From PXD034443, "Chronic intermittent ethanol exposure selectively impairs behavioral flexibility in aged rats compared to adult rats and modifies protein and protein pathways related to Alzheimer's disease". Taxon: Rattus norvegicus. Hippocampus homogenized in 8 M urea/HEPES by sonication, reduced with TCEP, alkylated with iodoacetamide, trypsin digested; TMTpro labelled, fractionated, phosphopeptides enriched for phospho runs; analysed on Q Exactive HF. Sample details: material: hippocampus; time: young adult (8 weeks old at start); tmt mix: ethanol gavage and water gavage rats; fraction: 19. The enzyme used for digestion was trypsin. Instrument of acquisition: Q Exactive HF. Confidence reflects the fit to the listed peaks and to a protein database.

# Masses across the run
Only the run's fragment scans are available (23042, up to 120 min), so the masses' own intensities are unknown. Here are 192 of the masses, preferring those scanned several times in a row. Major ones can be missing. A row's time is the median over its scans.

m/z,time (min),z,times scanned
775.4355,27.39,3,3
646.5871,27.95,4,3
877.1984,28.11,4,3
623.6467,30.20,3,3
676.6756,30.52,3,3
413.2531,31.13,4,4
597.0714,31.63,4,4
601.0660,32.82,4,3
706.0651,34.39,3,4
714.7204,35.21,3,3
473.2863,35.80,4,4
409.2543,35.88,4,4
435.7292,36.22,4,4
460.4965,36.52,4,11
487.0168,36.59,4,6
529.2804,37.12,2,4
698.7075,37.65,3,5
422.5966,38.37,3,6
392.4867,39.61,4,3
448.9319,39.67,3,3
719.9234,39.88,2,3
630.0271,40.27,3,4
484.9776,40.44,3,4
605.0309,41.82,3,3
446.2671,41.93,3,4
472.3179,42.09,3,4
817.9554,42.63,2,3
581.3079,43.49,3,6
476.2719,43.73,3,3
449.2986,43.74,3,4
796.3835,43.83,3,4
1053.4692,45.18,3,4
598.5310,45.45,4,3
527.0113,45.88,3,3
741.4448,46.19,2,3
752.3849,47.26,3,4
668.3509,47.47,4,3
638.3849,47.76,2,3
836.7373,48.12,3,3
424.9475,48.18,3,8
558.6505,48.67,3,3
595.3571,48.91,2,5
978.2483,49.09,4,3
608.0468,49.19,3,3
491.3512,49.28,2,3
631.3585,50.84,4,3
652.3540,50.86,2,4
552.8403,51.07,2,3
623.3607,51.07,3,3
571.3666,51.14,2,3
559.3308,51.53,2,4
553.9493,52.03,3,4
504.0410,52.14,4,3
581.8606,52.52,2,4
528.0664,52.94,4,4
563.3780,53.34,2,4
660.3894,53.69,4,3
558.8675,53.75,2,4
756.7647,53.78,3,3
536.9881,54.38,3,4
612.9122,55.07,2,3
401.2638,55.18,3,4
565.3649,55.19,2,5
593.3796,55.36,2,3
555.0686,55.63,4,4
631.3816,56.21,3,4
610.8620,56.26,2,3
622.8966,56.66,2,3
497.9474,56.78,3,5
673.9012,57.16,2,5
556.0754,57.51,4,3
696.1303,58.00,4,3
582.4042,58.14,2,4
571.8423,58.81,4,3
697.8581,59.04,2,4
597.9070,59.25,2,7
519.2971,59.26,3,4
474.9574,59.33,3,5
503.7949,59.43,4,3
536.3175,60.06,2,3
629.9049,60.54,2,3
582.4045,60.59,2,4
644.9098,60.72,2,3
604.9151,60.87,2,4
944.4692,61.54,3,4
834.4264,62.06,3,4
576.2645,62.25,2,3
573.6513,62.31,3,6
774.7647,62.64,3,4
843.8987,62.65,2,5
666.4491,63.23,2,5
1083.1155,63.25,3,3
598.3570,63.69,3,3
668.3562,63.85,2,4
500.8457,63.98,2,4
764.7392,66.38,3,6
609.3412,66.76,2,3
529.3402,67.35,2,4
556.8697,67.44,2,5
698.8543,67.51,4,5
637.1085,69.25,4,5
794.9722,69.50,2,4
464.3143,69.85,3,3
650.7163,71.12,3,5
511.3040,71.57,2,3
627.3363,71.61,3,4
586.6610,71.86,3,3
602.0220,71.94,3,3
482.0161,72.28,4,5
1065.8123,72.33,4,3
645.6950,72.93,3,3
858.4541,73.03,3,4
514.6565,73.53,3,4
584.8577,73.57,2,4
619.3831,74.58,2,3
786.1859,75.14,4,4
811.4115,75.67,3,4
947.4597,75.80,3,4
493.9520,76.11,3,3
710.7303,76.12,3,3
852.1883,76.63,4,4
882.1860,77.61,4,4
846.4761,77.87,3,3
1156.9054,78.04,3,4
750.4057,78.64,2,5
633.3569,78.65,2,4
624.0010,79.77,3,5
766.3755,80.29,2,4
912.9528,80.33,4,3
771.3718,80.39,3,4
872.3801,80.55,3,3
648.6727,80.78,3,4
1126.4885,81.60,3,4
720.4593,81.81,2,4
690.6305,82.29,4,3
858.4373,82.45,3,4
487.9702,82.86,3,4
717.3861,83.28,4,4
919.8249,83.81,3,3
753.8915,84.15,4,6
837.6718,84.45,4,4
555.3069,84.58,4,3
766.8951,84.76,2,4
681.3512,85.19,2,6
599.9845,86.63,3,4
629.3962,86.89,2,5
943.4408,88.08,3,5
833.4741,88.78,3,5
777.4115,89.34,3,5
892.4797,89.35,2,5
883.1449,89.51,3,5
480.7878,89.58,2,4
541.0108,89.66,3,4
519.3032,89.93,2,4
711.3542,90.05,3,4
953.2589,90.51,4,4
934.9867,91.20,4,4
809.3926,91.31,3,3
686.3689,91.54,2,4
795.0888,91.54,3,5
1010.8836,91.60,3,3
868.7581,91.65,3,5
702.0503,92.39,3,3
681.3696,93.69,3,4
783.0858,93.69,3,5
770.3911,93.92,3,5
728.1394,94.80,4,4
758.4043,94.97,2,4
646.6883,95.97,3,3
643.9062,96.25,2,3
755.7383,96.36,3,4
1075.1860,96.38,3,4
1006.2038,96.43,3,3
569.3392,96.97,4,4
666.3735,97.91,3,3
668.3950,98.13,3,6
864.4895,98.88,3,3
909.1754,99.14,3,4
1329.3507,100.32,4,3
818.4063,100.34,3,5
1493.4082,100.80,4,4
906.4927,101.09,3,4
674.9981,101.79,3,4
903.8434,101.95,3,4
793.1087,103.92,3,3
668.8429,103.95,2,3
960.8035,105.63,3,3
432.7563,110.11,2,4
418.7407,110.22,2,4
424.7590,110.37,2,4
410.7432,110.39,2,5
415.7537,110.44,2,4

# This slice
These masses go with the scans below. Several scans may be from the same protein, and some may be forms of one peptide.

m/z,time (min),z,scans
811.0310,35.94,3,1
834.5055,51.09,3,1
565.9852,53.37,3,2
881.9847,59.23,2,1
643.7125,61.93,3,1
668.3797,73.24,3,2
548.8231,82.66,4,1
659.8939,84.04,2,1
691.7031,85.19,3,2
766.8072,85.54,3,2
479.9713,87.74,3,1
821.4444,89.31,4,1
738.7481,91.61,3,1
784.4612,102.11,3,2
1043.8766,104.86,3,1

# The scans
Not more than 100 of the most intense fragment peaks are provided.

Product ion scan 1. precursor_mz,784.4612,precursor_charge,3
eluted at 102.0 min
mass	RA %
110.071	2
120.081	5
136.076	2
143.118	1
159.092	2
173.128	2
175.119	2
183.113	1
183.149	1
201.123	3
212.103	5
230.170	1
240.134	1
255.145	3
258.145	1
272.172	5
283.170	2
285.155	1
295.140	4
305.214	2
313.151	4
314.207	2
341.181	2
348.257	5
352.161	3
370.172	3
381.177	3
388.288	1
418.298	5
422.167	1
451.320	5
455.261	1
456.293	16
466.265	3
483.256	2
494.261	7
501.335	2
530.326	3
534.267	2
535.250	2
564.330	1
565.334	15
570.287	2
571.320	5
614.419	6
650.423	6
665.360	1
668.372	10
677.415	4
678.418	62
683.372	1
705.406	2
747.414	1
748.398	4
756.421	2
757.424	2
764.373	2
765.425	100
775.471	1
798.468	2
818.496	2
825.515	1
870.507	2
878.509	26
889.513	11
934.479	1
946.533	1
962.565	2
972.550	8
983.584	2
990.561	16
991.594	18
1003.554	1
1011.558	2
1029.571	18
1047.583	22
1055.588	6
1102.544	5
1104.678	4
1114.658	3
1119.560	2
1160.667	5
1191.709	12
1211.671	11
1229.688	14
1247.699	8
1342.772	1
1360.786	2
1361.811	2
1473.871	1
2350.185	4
Match: [+304.2071]-LM[+15.9949]IPNTGISLLIPPDAIPR
Est. probability: 99%
Competing matches: -
Peak identities:
765.425: y7+
678.418: b3+
878.509: y8+
1047.583: b7+
1029.571: b7-H2O+
991.594: y9+
456.293: y4+
990.561: b6+
565.334: b2+
1229.688: b9-H2O+
1191.709: y11+
889.513: b5+
668.372: y6+
972.550: b6-H2O+
1247.699: b9+
494.261: int. PPDAI
614.419: b3-CH4SO+
650.423: a3+
1160.667: b8+
272.172: y2+
212.103: int. PN
571.320: y5+
418.298: b1+
748.398: y7-NH3+
1104.678: y10+
313.151: int. PNT
295.140: int. PNT-H2O
381.177: int. PPDA
370.172: int. PNTG
201.123: int. IS
255.145: y2-NH3+
314.207: int. ISL
501.335: b2-CH4SO+
570.287: int. PNTGIS
175.119: y1+
1360.786: b10+
305.214: intact tag
173.128: int. IS-CO
1361.811: y13+
483.256: int. PNTGI
983.584: b7-CH4SO+
962.565: a6+
240.134: int. GIS-H2O
1342.772: b10-H2O+
825.515: b5-CH4SO+
747.414: y7-H2O+
258.145: int. GIS
1473.871: b11+
775.471: b4+
183.113: int. IS-H2O

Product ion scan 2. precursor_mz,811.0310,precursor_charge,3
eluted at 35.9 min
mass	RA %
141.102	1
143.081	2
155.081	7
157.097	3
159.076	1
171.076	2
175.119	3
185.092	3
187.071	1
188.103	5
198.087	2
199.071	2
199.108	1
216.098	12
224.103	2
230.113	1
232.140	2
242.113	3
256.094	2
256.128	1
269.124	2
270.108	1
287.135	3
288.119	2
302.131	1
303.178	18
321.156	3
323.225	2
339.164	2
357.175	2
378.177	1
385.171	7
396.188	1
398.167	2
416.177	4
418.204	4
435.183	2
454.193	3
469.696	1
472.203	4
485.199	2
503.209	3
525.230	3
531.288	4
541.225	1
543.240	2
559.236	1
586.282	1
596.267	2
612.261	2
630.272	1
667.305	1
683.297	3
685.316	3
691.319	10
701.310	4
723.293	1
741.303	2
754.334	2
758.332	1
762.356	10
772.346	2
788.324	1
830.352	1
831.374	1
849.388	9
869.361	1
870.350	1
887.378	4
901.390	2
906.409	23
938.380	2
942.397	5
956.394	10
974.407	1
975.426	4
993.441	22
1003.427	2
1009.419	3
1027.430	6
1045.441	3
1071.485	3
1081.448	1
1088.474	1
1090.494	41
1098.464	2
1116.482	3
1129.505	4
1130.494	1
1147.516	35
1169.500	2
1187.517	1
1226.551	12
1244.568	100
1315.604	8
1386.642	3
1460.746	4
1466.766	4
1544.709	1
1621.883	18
Match: NTAESPTGESAAAPGPSGSAC[+57.0215]LDAGR
Est. probability: 99%
Competing matches: -
Peak identities:
1244.568: y13+
1090.494: y11+
1147.516: y12+
906.409: y9+
993.441: y10+
303.178: y3+
1226.551: y13-H2O+
216.098: b2+
762.356: y7+
691.319: y6+
956.394: b10-H2O+
849.388: y8+
1315.604: y14+
155.081: int. PG
385.171: int. AESP
1027.430: b11-H2O+
188.103: a2+
975.426: y10-H2O+
418.204: y4+
701.310: b7+
1129.505: y12-H2O+
472.203: int. PTGES
531.288: y5+
416.177: b4+
887.378: b9+
157.097: int. SP-CO
683.297: b7-H2O+
185.092: int. SP
175.119: y1+
503.209: b5+
1386.642: y15+
1045.441: b11+
287.135: b3+
685.316: y15-NH3++
1116.482: b12+
242.113: int. GPS
543.240: int. PTGESA
741.303: b8-NH3+
288.119: int. AES
1098.464: b12-H2O+
1169.500: b13-H2O+
269.124: b3-H2O+
143.081: int. AA
198.087: b2-H2O+
199.071: b2-NH3+
339.164: int. PGPS
224.103: int. GPS-H2O
485.199: b5-H2O+
232.140: y2+
357.175: int. LDAG
398.167: b4-H2O+
230.113: int. SAA
974.407: b10+
199.108: int. PT
270.108: b3-NH3+
1187.517: b13+
396.188: int. PGPSG
187.071: int. GE
159.076: int. TG
1130.494: y12-NH3+
256.128: int. PTG
831.374: y8-H2O+
870.350: b9-NH3+
869.361: b9-H2O+
758.332: b8+
1544.709: y17+

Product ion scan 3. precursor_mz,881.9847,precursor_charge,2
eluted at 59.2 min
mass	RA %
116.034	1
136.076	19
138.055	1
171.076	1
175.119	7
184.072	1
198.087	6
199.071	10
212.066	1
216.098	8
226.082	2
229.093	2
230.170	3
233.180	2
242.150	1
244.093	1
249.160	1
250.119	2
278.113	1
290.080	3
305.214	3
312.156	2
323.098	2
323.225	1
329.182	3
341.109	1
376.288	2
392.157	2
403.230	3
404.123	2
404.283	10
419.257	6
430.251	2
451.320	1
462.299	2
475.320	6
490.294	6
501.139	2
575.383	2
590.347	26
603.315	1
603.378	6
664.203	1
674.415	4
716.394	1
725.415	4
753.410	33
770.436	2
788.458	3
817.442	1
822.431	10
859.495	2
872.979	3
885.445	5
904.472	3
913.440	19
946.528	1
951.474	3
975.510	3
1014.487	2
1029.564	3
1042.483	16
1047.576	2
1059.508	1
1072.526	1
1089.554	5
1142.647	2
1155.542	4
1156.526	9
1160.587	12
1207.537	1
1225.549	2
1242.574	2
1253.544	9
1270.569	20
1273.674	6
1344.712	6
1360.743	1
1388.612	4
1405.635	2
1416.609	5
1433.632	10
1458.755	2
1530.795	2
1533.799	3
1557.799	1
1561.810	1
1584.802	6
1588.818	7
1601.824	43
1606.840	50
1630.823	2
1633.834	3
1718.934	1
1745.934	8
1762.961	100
Match: [+304.2071]-NAIANASTLAEVER
Est. probability: 99%
Competing matches: -
Peak identities:
1762.961: precursor+
1160.587: y11+
175.119: y1+
603.378: b3+
490.294: b2+
1344.712: y13+
419.257: b1+
1273.674: y12+
1089.554: y10+
674.415: b4+
904.472: y8+
975.510: y9+
403.230: y3+
1029.564: b8-H2O+
305.214: intact tag
788.458: b5+
872.979: precursor-H2O++
859.495: b6+
462.299: a2+
1047.576: b8+
1142.647: b9-H2O+
575.383: a3+
946.528: b7+
1360.743: b11+
716.394: y6+
817.442: y7+
1072.526: y10-NH3+
603.315: y5+

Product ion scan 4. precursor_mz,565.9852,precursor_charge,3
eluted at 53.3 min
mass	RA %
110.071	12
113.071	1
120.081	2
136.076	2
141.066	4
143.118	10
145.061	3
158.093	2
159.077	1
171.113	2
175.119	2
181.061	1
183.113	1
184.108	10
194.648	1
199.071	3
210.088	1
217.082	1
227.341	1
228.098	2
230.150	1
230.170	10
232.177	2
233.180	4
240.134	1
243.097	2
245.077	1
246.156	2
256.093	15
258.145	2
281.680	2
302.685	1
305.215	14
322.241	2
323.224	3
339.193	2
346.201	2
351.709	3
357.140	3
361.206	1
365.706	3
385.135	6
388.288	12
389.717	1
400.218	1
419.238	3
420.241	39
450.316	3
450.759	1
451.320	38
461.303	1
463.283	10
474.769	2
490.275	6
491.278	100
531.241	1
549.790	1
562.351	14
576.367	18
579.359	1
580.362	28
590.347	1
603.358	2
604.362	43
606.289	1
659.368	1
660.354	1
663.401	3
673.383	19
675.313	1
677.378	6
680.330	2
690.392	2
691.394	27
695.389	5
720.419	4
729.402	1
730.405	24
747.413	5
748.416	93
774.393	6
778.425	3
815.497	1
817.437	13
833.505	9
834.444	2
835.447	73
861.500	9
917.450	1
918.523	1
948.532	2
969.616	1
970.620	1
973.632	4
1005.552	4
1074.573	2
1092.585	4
Match: [+304.2071]-DIASDYLYK[+304.2071]
Est. probability: 25%
Competing matches: -
Peak identities:
604.362: b3+
420.241: b1+
451.320: y1+
691.394: b4+
673.383: b4-H2O+
576.367: a3+
305.215: intact tag
1092.585: y6+
1005.552: y5+
663.401: a4+
136.076: immonium Y
1074.573: y6-H2O+

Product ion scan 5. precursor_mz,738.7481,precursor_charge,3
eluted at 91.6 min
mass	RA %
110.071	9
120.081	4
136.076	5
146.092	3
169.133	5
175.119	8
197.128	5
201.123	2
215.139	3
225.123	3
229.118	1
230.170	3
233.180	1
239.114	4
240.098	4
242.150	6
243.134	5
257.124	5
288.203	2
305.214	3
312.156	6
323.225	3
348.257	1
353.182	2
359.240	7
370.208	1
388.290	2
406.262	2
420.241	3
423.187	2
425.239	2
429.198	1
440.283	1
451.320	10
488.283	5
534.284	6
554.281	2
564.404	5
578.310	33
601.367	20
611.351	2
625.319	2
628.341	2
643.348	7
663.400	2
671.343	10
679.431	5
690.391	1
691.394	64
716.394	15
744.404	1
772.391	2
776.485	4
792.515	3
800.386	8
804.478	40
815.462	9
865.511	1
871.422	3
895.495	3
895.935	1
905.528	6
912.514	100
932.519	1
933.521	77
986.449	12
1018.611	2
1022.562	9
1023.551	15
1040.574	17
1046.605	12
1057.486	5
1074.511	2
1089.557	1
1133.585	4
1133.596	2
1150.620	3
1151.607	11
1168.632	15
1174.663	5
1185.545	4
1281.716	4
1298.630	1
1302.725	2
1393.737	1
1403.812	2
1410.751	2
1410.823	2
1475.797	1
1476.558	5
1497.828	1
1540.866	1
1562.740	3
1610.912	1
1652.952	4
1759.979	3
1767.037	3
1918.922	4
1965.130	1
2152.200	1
Match: [+304.2071]-TGDLLEIQQPVDLEALR
Est. probability: 99%
Competing matches: -
Peak identities:
912.514: y8+
933.521: b6+
691.394: b4+
804.478: b5+
578.310: b3+
601.367: y5+
1040.574: y9+
1023.551: y9-NH3+
1168.632: y10+
716.394: y6+
1046.605: b7+
1151.607: y10-NH3+
815.462: y7+
1022.562: y9-H2O+
175.119: y1+
359.240: y3+
242.150: int. IQ
905.528: a6+
312.156: int. PVD
1174.663: b8+
169.133: int. PV-CO
197.128: int. PV
243.134: int. LE
488.283: y4+
257.124: int. QQ
1281.716: y11+
776.485: a5+
1150.620: y10-H2O+
305.214: intact tag
215.139: int. LE-CO
895.495: y8-NH3+
225.123: int. LE-H2O
625.319: int. PVDLEA
406.262: b1+
1302.725: b9+
201.123: int. DL-CO
663.400: a4+
554.281: int. PVDLE
1410.751: y12+
1018.611: a7+
288.203: y2+
425.239: int. PVDL
1393.737: y12-NH3+
229.118: int. DL
370.208: int. IQQ
429.198: int. DLEA

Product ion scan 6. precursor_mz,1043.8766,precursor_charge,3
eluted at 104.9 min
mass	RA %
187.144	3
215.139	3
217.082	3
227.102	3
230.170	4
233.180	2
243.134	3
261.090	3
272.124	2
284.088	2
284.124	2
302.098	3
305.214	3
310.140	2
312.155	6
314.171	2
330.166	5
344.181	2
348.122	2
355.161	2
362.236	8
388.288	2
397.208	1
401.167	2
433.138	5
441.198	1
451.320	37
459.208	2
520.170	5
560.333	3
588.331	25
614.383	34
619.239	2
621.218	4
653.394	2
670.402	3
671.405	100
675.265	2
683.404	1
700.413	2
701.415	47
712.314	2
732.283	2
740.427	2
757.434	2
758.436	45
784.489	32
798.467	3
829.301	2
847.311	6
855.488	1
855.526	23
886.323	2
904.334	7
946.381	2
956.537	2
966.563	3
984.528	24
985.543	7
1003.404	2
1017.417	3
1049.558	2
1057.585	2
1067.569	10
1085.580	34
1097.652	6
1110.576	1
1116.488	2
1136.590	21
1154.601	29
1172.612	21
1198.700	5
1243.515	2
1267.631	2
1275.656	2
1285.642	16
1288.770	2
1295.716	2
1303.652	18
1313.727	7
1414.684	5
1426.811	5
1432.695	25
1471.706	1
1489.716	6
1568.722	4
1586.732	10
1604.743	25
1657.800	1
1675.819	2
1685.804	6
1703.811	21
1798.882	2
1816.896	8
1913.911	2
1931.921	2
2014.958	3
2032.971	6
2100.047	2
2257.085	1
Match: [+304.2071]-GPELGPETSMEGDVLDTLEALGYK[+304.2071]
Est. probability: 99%
Competing matches: -
Peak identities:
671.405: y3+
701.415: b4+
758.436: b5+
451.320: y1+
1085.580: b8+
614.383: y2+
784.489: y4+
1154.601: b9-H2O+
1432.695: b11+
1604.743: b13+
588.331: b3+
984.528: b7+
855.526: y5+
1172.612: b9+
1703.811: b14+
1303.652: b10+
1285.642: b10-H2O+
1586.732: b13-H2O+
1067.569: b8-H2O+
362.236: b1+
1816.896: b15+
1313.727: y9+
1489.716: b12+
2032.971: b17+
1097.652: y7+
1685.804: b14-H2O+
312.155: int. LDT-H2O
1426.811: y10+
433.138: int. MEGD
1414.684: b11-H2O+
1198.700: y8+
330.166: int. LDT
305.214: intact tag
302.098: int. EGD
217.082: int. DT
966.563: y6-H2O+
227.102: int. PE
215.139: int. TL
243.134: int. EL
560.333: a3+
2014.958: b17-H2O+
261.090: int. ME
187.144: int. TL-CO
1931.921: b16+
1057.585: a8+
740.427: b5-H2O+
1675.819: a14+
314.171: int. LEA
284.124: int. GPE
956.537: a7+
459.208: int. DTLE
1275.656: a10+
675.265: int. PETSME
344.181: int. TLE
348.122: int. SME
1798.882: b15-H2O+
272.124: int. GDV
401.167: int. EGDV
284.088: int. EGD-H2O
653.394: y3-H2O+
1295.716: y9-H2O+
1913.911: b16-H2O+
2257.085: b19-H2O+
855.488: b6+
1471.706: b12-H2O+
683.404: b4-H2O+
397.208: int. PELG

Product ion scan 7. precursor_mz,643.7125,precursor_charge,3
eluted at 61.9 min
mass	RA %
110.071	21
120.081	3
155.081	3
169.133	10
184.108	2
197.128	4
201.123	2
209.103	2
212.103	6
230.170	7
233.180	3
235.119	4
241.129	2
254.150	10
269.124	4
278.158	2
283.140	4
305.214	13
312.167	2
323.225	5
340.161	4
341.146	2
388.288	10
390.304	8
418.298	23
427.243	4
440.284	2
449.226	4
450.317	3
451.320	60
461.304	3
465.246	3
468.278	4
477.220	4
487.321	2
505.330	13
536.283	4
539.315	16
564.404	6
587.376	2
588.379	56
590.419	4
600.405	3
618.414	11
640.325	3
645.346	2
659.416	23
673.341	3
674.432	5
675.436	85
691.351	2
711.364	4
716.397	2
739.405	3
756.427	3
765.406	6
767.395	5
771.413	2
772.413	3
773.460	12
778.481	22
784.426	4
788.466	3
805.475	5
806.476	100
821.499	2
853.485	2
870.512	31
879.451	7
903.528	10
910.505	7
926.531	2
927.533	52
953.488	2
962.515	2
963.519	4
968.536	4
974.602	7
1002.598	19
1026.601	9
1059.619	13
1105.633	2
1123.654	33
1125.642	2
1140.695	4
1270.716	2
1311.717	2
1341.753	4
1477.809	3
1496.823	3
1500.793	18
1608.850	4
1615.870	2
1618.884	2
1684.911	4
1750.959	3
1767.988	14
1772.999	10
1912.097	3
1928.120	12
Match: [+304.2071]-ISLGMPVGPNAHK[+304.2071]
Est. probability: 99%
Competing matches: -
Peak identities:
806.476: b5+
675.436: b4+
451.320: y1+
588.379: y2+
927.533: y6+
1123.654: y8+
870.512: y5+
659.416: y3+
418.298: b1+
778.481: a5+
110.071: immonium H
1002.598: b7+
505.330: b2+
305.214: intact tag
1059.619: b8+
773.460: y4+
618.414: b3+
254.150: int. PVG
169.133: int. PV-CO
903.528: b6+
1026.601: y7+
390.304: a1+
910.505: y6-NH3+
974.602: a7+
212.103: int. PN
340.161: int. GPNA
283.140: int. PNA
269.124: int. GPN
427.243: y5-NH3++
197.128: int. PV
590.419: a3+
1341.753: b11+
536.283: int. PVGPNA
155.081: int. GP
600.405: b3-H2O+
788.466: b5-H2O+
465.246: int. PVGPN
1311.717: y10+
1270.716: b10+
487.321: b2-H2O+
209.103: int. AH
184.108: int. PN-CO
853.485: y5-NH3+
201.123: int. SL

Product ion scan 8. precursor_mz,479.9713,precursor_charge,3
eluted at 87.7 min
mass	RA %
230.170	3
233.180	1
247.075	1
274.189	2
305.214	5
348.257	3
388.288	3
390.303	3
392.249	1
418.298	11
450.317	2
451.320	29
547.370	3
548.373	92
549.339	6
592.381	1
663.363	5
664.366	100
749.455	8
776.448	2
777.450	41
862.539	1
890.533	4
Match: [+304.2071]-LMDLLPK[+304.2071]
Est. probability: 99%
Competing matches: -
Peak identities:
664.366: b3+
548.373: y2+
777.450: b4+
451.320: y1+
418.298: b1+
749.455: a4+
549.339: b2+
305.214: intact tag
890.533: b5+
390.303: a1+
862.539: a5+
247.075: int. MD

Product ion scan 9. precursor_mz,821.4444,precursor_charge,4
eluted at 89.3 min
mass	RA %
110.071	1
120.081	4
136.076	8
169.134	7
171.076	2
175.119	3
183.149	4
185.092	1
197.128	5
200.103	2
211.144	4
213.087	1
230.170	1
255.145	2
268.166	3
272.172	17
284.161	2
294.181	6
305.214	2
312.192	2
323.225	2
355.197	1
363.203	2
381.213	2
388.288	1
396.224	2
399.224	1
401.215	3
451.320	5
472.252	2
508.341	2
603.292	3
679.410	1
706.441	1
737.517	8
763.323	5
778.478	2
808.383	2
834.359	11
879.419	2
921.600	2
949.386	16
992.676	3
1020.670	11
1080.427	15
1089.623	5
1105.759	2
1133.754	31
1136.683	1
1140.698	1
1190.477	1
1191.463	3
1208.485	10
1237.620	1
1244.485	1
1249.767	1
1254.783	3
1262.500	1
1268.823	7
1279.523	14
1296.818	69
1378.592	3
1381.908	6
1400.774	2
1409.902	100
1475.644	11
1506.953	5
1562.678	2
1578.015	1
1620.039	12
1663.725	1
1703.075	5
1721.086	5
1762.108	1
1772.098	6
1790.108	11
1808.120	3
Match: [+304.2071]-K[+304.2071]PSVLYLPLTSPVAQMDAC[+57.0215]MAEPR
Est. probability: 99%
Competing matches: -
Peak identities:
1409.902: b7+
1296.818: b6+
1133.754: b5+
272.172: y2+
949.386: y8+
1080.427: y9+
1279.523: y11+
1620.039: b9+
1790.108: b11-H2O+
1475.644: y13+
834.359: y7+
1020.670: b4+
1208.485: y10+
737.517: b1+
136.076: immonium Y
1268.823: a6+
169.134: int. PV-CO
294.181: int. PLT-H2O
1381.908: a7+
763.323: y6+
1506.953: b8+
1721.086: b10+
1703.075: b10-H2O+
197.128: int. PV
183.149: int. LP-CO
211.144: int. LP
268.166: int. PVA
401.215: y3+
1191.463: y10-NH3+
1378.592: y12+
175.119: y1+
1808.120: b11+
603.292: y5+
992.676: a4+
396.224: int. PVAQ
472.252: y4+
312.192: int. PLT
255.145: y2-NH3+
284.161: int. PSV
200.103: int. AQ
1105.759: a5+
305.214: intact tag
1562.678: y14+
921.600: b3+
1190.477: y10-H2O+
185.092: int. PS
1262.500: y11-NH3+
355.197: int. SPVA
1663.725: y15+
399.224: int. PLTS

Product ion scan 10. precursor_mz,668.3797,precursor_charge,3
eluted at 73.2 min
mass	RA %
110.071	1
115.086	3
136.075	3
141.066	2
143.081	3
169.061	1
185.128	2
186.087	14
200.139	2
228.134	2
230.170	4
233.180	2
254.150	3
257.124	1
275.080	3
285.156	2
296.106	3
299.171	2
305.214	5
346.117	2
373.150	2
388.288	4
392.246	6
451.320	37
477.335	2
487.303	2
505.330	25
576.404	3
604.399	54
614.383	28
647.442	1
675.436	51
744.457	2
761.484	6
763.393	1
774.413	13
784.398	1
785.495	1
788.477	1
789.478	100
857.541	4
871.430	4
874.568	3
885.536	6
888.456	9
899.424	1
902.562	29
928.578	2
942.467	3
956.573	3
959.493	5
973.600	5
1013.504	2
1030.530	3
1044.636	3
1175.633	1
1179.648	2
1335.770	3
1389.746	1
Match: [+304.2071]-SLVANLAAANC[+57.0215]YK[+304.2071]
Est. probability: 99%
Competing matches: -
Peak identities:
789.478: b5+
604.399: b3+
675.436: b4+
451.320: y1+
902.562: b6+
614.383: y2+
505.330: b2+
186.087: int. AN
774.413: y3+
888.456: y4+
761.484: a5+
392.246: b1+
885.536: b6-NH3+
973.600: b7+
305.214: intact tag
959.493: y5+
871.430: y4-NH3+
576.404: a3+
956.573: b7-NH3+
1030.530: y6+
136.075: immonium Y
874.568: a6+
143.081: int. AA
1044.636: b8+
275.080: int. NC[+57.0215]
942.467: y5-NH3+
115.086: int. AA-CO
477.335: a2+
299.171: int. ANL
1013.504: y6-NH3+
200.139: int. NL-CO
346.117: int. ANC[+57.0215]
185.128: int. LA
228.134: int. NL
285.156: int. VAN
257.124: int. AAN
1389.746: b11+
647.442: a4+

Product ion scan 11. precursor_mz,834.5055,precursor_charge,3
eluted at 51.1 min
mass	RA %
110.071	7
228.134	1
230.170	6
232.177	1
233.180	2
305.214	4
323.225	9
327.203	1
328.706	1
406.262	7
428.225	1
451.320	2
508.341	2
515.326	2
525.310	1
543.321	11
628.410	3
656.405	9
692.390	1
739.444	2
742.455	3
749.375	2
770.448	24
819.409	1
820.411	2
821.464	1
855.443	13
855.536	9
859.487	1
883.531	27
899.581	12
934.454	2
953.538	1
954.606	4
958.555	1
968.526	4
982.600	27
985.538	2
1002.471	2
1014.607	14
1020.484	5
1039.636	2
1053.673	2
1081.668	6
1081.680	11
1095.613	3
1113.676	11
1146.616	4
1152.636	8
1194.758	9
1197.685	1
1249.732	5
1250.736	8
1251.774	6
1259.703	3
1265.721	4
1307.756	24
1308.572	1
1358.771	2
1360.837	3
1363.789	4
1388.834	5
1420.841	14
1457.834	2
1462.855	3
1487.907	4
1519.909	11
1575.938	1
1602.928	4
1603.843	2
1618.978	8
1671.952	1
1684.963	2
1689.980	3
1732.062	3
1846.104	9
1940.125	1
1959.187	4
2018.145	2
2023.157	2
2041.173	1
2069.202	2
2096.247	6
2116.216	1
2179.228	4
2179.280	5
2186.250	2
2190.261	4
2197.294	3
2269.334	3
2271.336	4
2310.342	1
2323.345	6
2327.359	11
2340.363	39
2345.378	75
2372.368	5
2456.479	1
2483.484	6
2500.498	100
Match: [+304.2071]-THLSELVYRASGK[+304.2071]K[+304.2071]
Est. probability: 45%
Competing matches: -
Peak identities:
1081.680: y5-NH3+
543.321: b2+
1846.104: y11+
656.405: b3+
110.071: immonium H
406.262: b1+
2096.247: y13+
1959.187: y12+
305.214: intact tag
628.410: a3+
451.320: y1+
515.326: a2+
525.310: b2-H2O+
328.706: b3++
Looks chimeric with: [+304.2071]-NTNDANSC[+57.0215]QIIIPQNQVNR/3 at m/z 835.09, with b4+ 749.375, b5+ 820.411, y7+ 855.443, b6+ 934.454, y8+ 968.526

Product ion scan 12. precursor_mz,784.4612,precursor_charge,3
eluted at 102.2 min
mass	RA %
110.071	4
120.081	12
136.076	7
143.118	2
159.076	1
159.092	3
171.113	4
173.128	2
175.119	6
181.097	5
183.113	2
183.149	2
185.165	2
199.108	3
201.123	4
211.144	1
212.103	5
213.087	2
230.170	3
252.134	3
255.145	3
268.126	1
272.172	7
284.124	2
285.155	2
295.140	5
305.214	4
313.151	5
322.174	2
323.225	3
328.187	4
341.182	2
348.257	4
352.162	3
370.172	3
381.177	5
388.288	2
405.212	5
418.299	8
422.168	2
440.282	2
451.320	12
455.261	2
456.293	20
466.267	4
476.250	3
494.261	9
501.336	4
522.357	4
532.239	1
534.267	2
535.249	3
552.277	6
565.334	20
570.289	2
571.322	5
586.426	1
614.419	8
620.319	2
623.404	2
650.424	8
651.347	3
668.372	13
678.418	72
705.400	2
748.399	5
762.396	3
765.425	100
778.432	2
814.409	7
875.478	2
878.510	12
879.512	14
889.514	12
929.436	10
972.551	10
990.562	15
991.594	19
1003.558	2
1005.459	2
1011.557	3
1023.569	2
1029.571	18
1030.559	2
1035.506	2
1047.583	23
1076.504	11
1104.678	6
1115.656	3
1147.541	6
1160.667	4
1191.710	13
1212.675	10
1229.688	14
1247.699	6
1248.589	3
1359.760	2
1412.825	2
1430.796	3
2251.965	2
Same precursor as scan 1 and at about the same time. The peaks in common include scan 1's y4+, y5+, y6+, y7+, y8+, y9+, y10+ and y11+.
Match: [+304.2071]-LM[+15.9949]IPNTGISLLIPPDAIPR
Est. probability: 99%
Competing matches: -
Peak identities:
765.425: y7+
678.418: b3+
1047.583: b7+
565.334: b2+
456.293: y4+
991.594: y9+
1029.571: b7-H2O+
990.562: b6+
1229.688: b9-H2O+
1191.710: y11+
668.372: y6+
878.510: y8+
889.514: b5+
972.551: b6-H2O+
494.261: int. PPDAI
614.419: b3-CH4SO+
650.424: a3+
418.299: b1+
272.172: y2+
1247.699: b9+
1104.678: y10+
175.119: y1+
381.177: int. PPDA
212.103: int. PN
748.399: y7-NH3+
313.151: int. PNT
571.322: y5+
295.140: int. PNT-H2O
1160.667: b8+
201.123: int. IS
305.214: intact tag
171.113: int. GI
501.336: b2-CH4SO+
370.172: int. PNTG
255.145: y2-NH3+
651.347: y6-NH3+
173.128: int. IS-CO
183.149: int. IP-CO
1030.559: b7-NH3+
213.087: int. PD
284.124: int. PDA
570.289: int. PNTGIS
183.113: int. IS-H2O
143.118: int. GI-CO
159.076: int. TG
211.144: int. IP

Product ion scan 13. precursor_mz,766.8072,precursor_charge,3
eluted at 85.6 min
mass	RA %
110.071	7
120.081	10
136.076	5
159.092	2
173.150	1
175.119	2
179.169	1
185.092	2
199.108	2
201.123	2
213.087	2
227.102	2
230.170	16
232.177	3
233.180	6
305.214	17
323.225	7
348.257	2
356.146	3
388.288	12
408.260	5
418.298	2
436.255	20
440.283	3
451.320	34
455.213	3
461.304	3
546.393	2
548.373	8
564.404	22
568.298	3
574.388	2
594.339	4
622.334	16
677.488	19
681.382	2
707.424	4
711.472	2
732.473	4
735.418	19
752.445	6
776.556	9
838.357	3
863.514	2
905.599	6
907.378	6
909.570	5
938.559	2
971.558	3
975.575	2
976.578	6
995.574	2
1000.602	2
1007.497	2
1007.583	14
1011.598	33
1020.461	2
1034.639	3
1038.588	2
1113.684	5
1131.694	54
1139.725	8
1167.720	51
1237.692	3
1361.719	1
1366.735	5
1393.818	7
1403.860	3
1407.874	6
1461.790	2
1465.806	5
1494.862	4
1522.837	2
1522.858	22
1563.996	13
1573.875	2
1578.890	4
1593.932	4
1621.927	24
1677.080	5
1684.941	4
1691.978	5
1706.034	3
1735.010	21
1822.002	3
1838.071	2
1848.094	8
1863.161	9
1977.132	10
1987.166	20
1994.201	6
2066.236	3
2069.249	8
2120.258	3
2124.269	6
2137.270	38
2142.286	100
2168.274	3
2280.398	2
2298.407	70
Match: [+304.2071]-MWLK[+304.2071]PEEVLLK[+304.2071]
Est. probability: 99%
Competing matches: -
Peak identities:
2298.407: precursor+
1131.694: y7+
1167.720: b4+
451.320: y1+
1621.927: b8+
1522.858: b7+
564.404: y2+
1735.010: b9+
436.255: b1+
735.418: b3+
677.488: y3+
305.214: intact tag
622.334: b2+
1563.996: y8+
1863.161: y10+
776.556: y4+
1848.094: b10+
1139.725: a4+
1393.818: b6+
905.599: y5+
1677.080: y9+
1113.684: y7-H2O+
408.260: a1+
732.473: int. WLK[+304.2071]
1593.932: a8+
707.424: a3+
1494.862: a7+
594.339: a2+
455.213: int. PEEV
356.146: int. PEE
568.298: int. PEEVL
1034.639: y6+
159.092: immonium W
681.382: int. PEEVLL
546.393: y2-H2O+
199.108: int. PE-CO
227.102: int. PE

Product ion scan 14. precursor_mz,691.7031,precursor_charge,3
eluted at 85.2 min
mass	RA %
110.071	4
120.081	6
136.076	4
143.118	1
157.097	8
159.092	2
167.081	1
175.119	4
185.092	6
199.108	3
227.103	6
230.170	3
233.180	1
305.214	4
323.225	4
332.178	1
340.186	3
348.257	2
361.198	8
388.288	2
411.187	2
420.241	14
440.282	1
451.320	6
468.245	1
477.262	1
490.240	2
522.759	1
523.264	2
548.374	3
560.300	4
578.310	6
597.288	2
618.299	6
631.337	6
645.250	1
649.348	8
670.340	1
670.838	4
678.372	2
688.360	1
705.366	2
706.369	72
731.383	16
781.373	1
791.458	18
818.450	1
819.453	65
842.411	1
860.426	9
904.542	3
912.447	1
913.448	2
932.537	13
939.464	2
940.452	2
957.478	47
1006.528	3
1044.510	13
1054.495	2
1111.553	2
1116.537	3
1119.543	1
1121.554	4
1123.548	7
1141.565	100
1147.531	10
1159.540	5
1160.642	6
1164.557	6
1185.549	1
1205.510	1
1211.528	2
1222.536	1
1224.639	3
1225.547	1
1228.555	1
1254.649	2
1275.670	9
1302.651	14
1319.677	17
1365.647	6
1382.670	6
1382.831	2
Match: [+304.2071]-N[+0.9840]GTAGLIPSPELQEWR
Est. probability: 99%
Competing matches: -
Peak identities:
1141.565: y9+
706.369: b5+
819.453: b6+
957.478: y7+
791.458: a6+
731.383: y5+
420.241: b1+
1044.510: y8+
932.537: b7+
860.426: y6+
649.348: b4+
361.198: y2+
157.097: int. PS-CO
1123.548: y9-H2O+
185.092: int. PS
631.337: b4-H2O+
578.310: b3+
227.103: int. PE
618.299: y4+
175.119: y1+
305.214: intact tag
560.300: b3-H2O+
199.108: int. PE-CO
904.542: a7+
340.186: int. PEL
490.240: y3+
940.452: y7-NH3+
159.092: immonium W
678.372: a5+
597.288: int. PELQE
939.464: y7-H2O+
411.187: int. PSPE
1254.649: y10+
468.245: int. PELQ
167.081: int. PS-H2O
842.411: y6-H2O+
688.360: b5-H2O+
477.262: b2+
522.759: y8++

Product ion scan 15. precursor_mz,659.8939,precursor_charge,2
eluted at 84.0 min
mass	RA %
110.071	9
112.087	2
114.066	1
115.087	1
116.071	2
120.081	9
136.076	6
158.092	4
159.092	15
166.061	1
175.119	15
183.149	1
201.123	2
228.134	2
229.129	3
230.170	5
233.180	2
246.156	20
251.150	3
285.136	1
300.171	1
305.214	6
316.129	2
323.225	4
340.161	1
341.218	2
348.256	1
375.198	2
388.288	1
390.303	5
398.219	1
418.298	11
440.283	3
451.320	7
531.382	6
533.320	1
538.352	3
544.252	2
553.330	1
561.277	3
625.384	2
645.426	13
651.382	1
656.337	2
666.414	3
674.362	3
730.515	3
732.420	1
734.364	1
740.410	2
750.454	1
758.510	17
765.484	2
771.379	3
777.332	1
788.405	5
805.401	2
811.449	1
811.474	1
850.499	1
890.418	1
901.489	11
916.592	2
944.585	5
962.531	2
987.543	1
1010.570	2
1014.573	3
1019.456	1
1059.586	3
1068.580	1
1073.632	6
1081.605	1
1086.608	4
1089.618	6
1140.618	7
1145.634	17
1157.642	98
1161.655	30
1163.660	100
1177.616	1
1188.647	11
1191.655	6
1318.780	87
Match: [+304.2071]-ILNLWEAR
Est. probability: 99%
Competing matches: -
Peak identities:
1318.780: precursor+
246.156: y2+
758.510: b4+
175.119: y1+
159.092: immonium W
645.426: b3+
418.298: b1+
901.489: y7+
531.382: b2+
1073.632: b6+
305.214: intact tag
390.303: a1+
944.585: b5+
788.405: y6+
158.092: y1-NH3+
771.379: y6-NH3+
730.515: a4+
674.362: y5+
229.129: y2-NH3+
561.277: y4+
916.592: a5+
544.252: y4-NH3+
341.218: int. LNL
375.198: y3+
112.087: immonium R-NH3
651.382: precursor-NH3++

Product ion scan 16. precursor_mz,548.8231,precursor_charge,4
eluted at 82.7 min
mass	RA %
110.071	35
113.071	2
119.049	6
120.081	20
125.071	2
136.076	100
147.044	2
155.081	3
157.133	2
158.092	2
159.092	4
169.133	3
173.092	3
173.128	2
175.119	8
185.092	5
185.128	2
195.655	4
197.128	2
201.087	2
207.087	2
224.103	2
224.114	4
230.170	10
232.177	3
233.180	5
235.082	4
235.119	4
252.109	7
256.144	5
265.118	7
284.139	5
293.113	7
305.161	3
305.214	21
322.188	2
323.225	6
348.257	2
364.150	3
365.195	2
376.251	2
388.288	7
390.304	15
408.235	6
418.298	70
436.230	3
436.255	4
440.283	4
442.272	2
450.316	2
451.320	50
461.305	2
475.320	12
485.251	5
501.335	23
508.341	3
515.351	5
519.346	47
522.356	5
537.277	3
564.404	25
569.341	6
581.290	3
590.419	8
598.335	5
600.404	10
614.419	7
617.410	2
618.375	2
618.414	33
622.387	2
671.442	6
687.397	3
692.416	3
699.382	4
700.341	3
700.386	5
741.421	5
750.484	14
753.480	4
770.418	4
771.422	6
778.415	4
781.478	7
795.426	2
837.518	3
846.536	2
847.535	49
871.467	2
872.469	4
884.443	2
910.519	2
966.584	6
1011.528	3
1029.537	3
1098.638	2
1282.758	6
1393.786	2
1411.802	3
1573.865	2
Match: [+304.2071]-ITVYEALNHPWLK[+304.2071]
Est. probability: 99%
Competing matches: -
Peak identities:
136.076: immonium Y
418.298: b1+
451.320: y1+
847.535: y4+
519.346: b2+
110.071: immonium H
618.414: b3+
564.404: y2+
501.335: b2-H2O+
305.214: intact tag
390.304: a1+
750.484: y3+
600.404: b3-H2O+
590.419: a3+
265.118: int. YE-CO
293.113: int. YE
252.109: int. NH
781.478: b4+
1282.758: y8+
284.139: int. PW
256.144: int. PW-CO
224.114: int. NH-CO
235.119: int. HP
159.092: immonium W
753.480: a4+
1411.802: y9+
364.150: int. YEA
436.230: int. ALNH
173.092: int. EA-CO
201.087: int. EA
365.195: int. LNH
910.519: b5+
157.133: int. AL-CO
1098.638: y6+
185.128: int. AL
1393.786: y9-H2O+
Looks chimeric with: [+304.2071]-LPVGTTATLYFR/3 at m/z 548.32, with y1+ 175.119, y2+ 322.188, y3+ 485.251, b2+ 515.351, y4+ 598.335, b3+ 614.419, b4+ 671.442, y5+ 699.382, y6+ 770.418, y7+ 871.467, y9+ 1029.537

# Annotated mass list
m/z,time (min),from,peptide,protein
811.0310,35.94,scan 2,NTAESPTGESAAAPGPSGSAC[+57.0215]LDAGR,Nhsl2
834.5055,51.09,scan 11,[+304.2071]-THLSELVYRASGK[+304.2071]K[+304.2071] (only a guess),"Neb, if the peptide is right"
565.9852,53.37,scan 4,[+304.2071]-DIASDYLYK[+304.2071] (only a guess),"Neb, if the peptide is right"
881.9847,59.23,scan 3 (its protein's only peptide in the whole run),[+304.2071]-NAIANASTLAEVER,Snrpa1 (rests on one peptide)
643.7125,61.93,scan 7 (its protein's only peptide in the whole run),[+304.2071]-ISLGMPVGPNAHK[+304.2071],Sf3b2 (rests on one peptide)
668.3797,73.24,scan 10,[+304.2071]-SLVANLAAANC[+57.0215]YK[+304.2071],Adk
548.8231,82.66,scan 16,[+304.2071]-ITVYEALNHPWLK[+304.2071],Cask
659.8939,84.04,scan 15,[+304.2071]-ILNLWEAR,Unc5a (or a close relative)
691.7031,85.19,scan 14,[+304.2071]-N[+0.9840]GTAGLIPSPELQEWR,Cask
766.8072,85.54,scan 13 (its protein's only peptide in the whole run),[+304.2071]-MWLK[+304.2071]PEEVLLK[+304.2071],Tbc1d8b (rests on one peptide)
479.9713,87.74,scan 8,[+304.2071]-LMDLLPK[+304.2071],Cpsf6
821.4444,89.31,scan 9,[+304.2071]-K[+304.2071]PSVLYLPLTSPVAQMDAC[+57.0215]MAEPR,Nhsl2
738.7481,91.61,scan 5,[+304.2071]-TGDLLEIQQPVDLEALR,Oplah
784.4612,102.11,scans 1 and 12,[+304.2071]-LM[+15.9949]IPNTGISLLIPPDAIPR,Unc5a
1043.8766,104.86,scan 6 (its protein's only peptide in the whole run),[+304.2071]-GPELGPETSMEGDVLDTLEALGYK[+304.2071],Fam98b (rests on one peptide)

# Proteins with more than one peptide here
- Scans 1, 12 and 15: 2 peptides of Netrin receptor UNC5A (Unc5a, O08721). These scans cover residues 510-528 and 859-866 of its 898 residues. 1 of the peptides could also come from a close relative.
- Scans 2 and 9: 2 peptides of NHS-like 2 (Nhsl2, A0ABK0LAX7). These scans cover residues 1029-1052 and 1169-1194 of its 1247 residues.
- Scans 14 and 16: 2 peptides of Peripheral plasma membrane protein CASK (Cask, Q62915). These scans cover residues 265-277 and 654-669 of its 909 residues.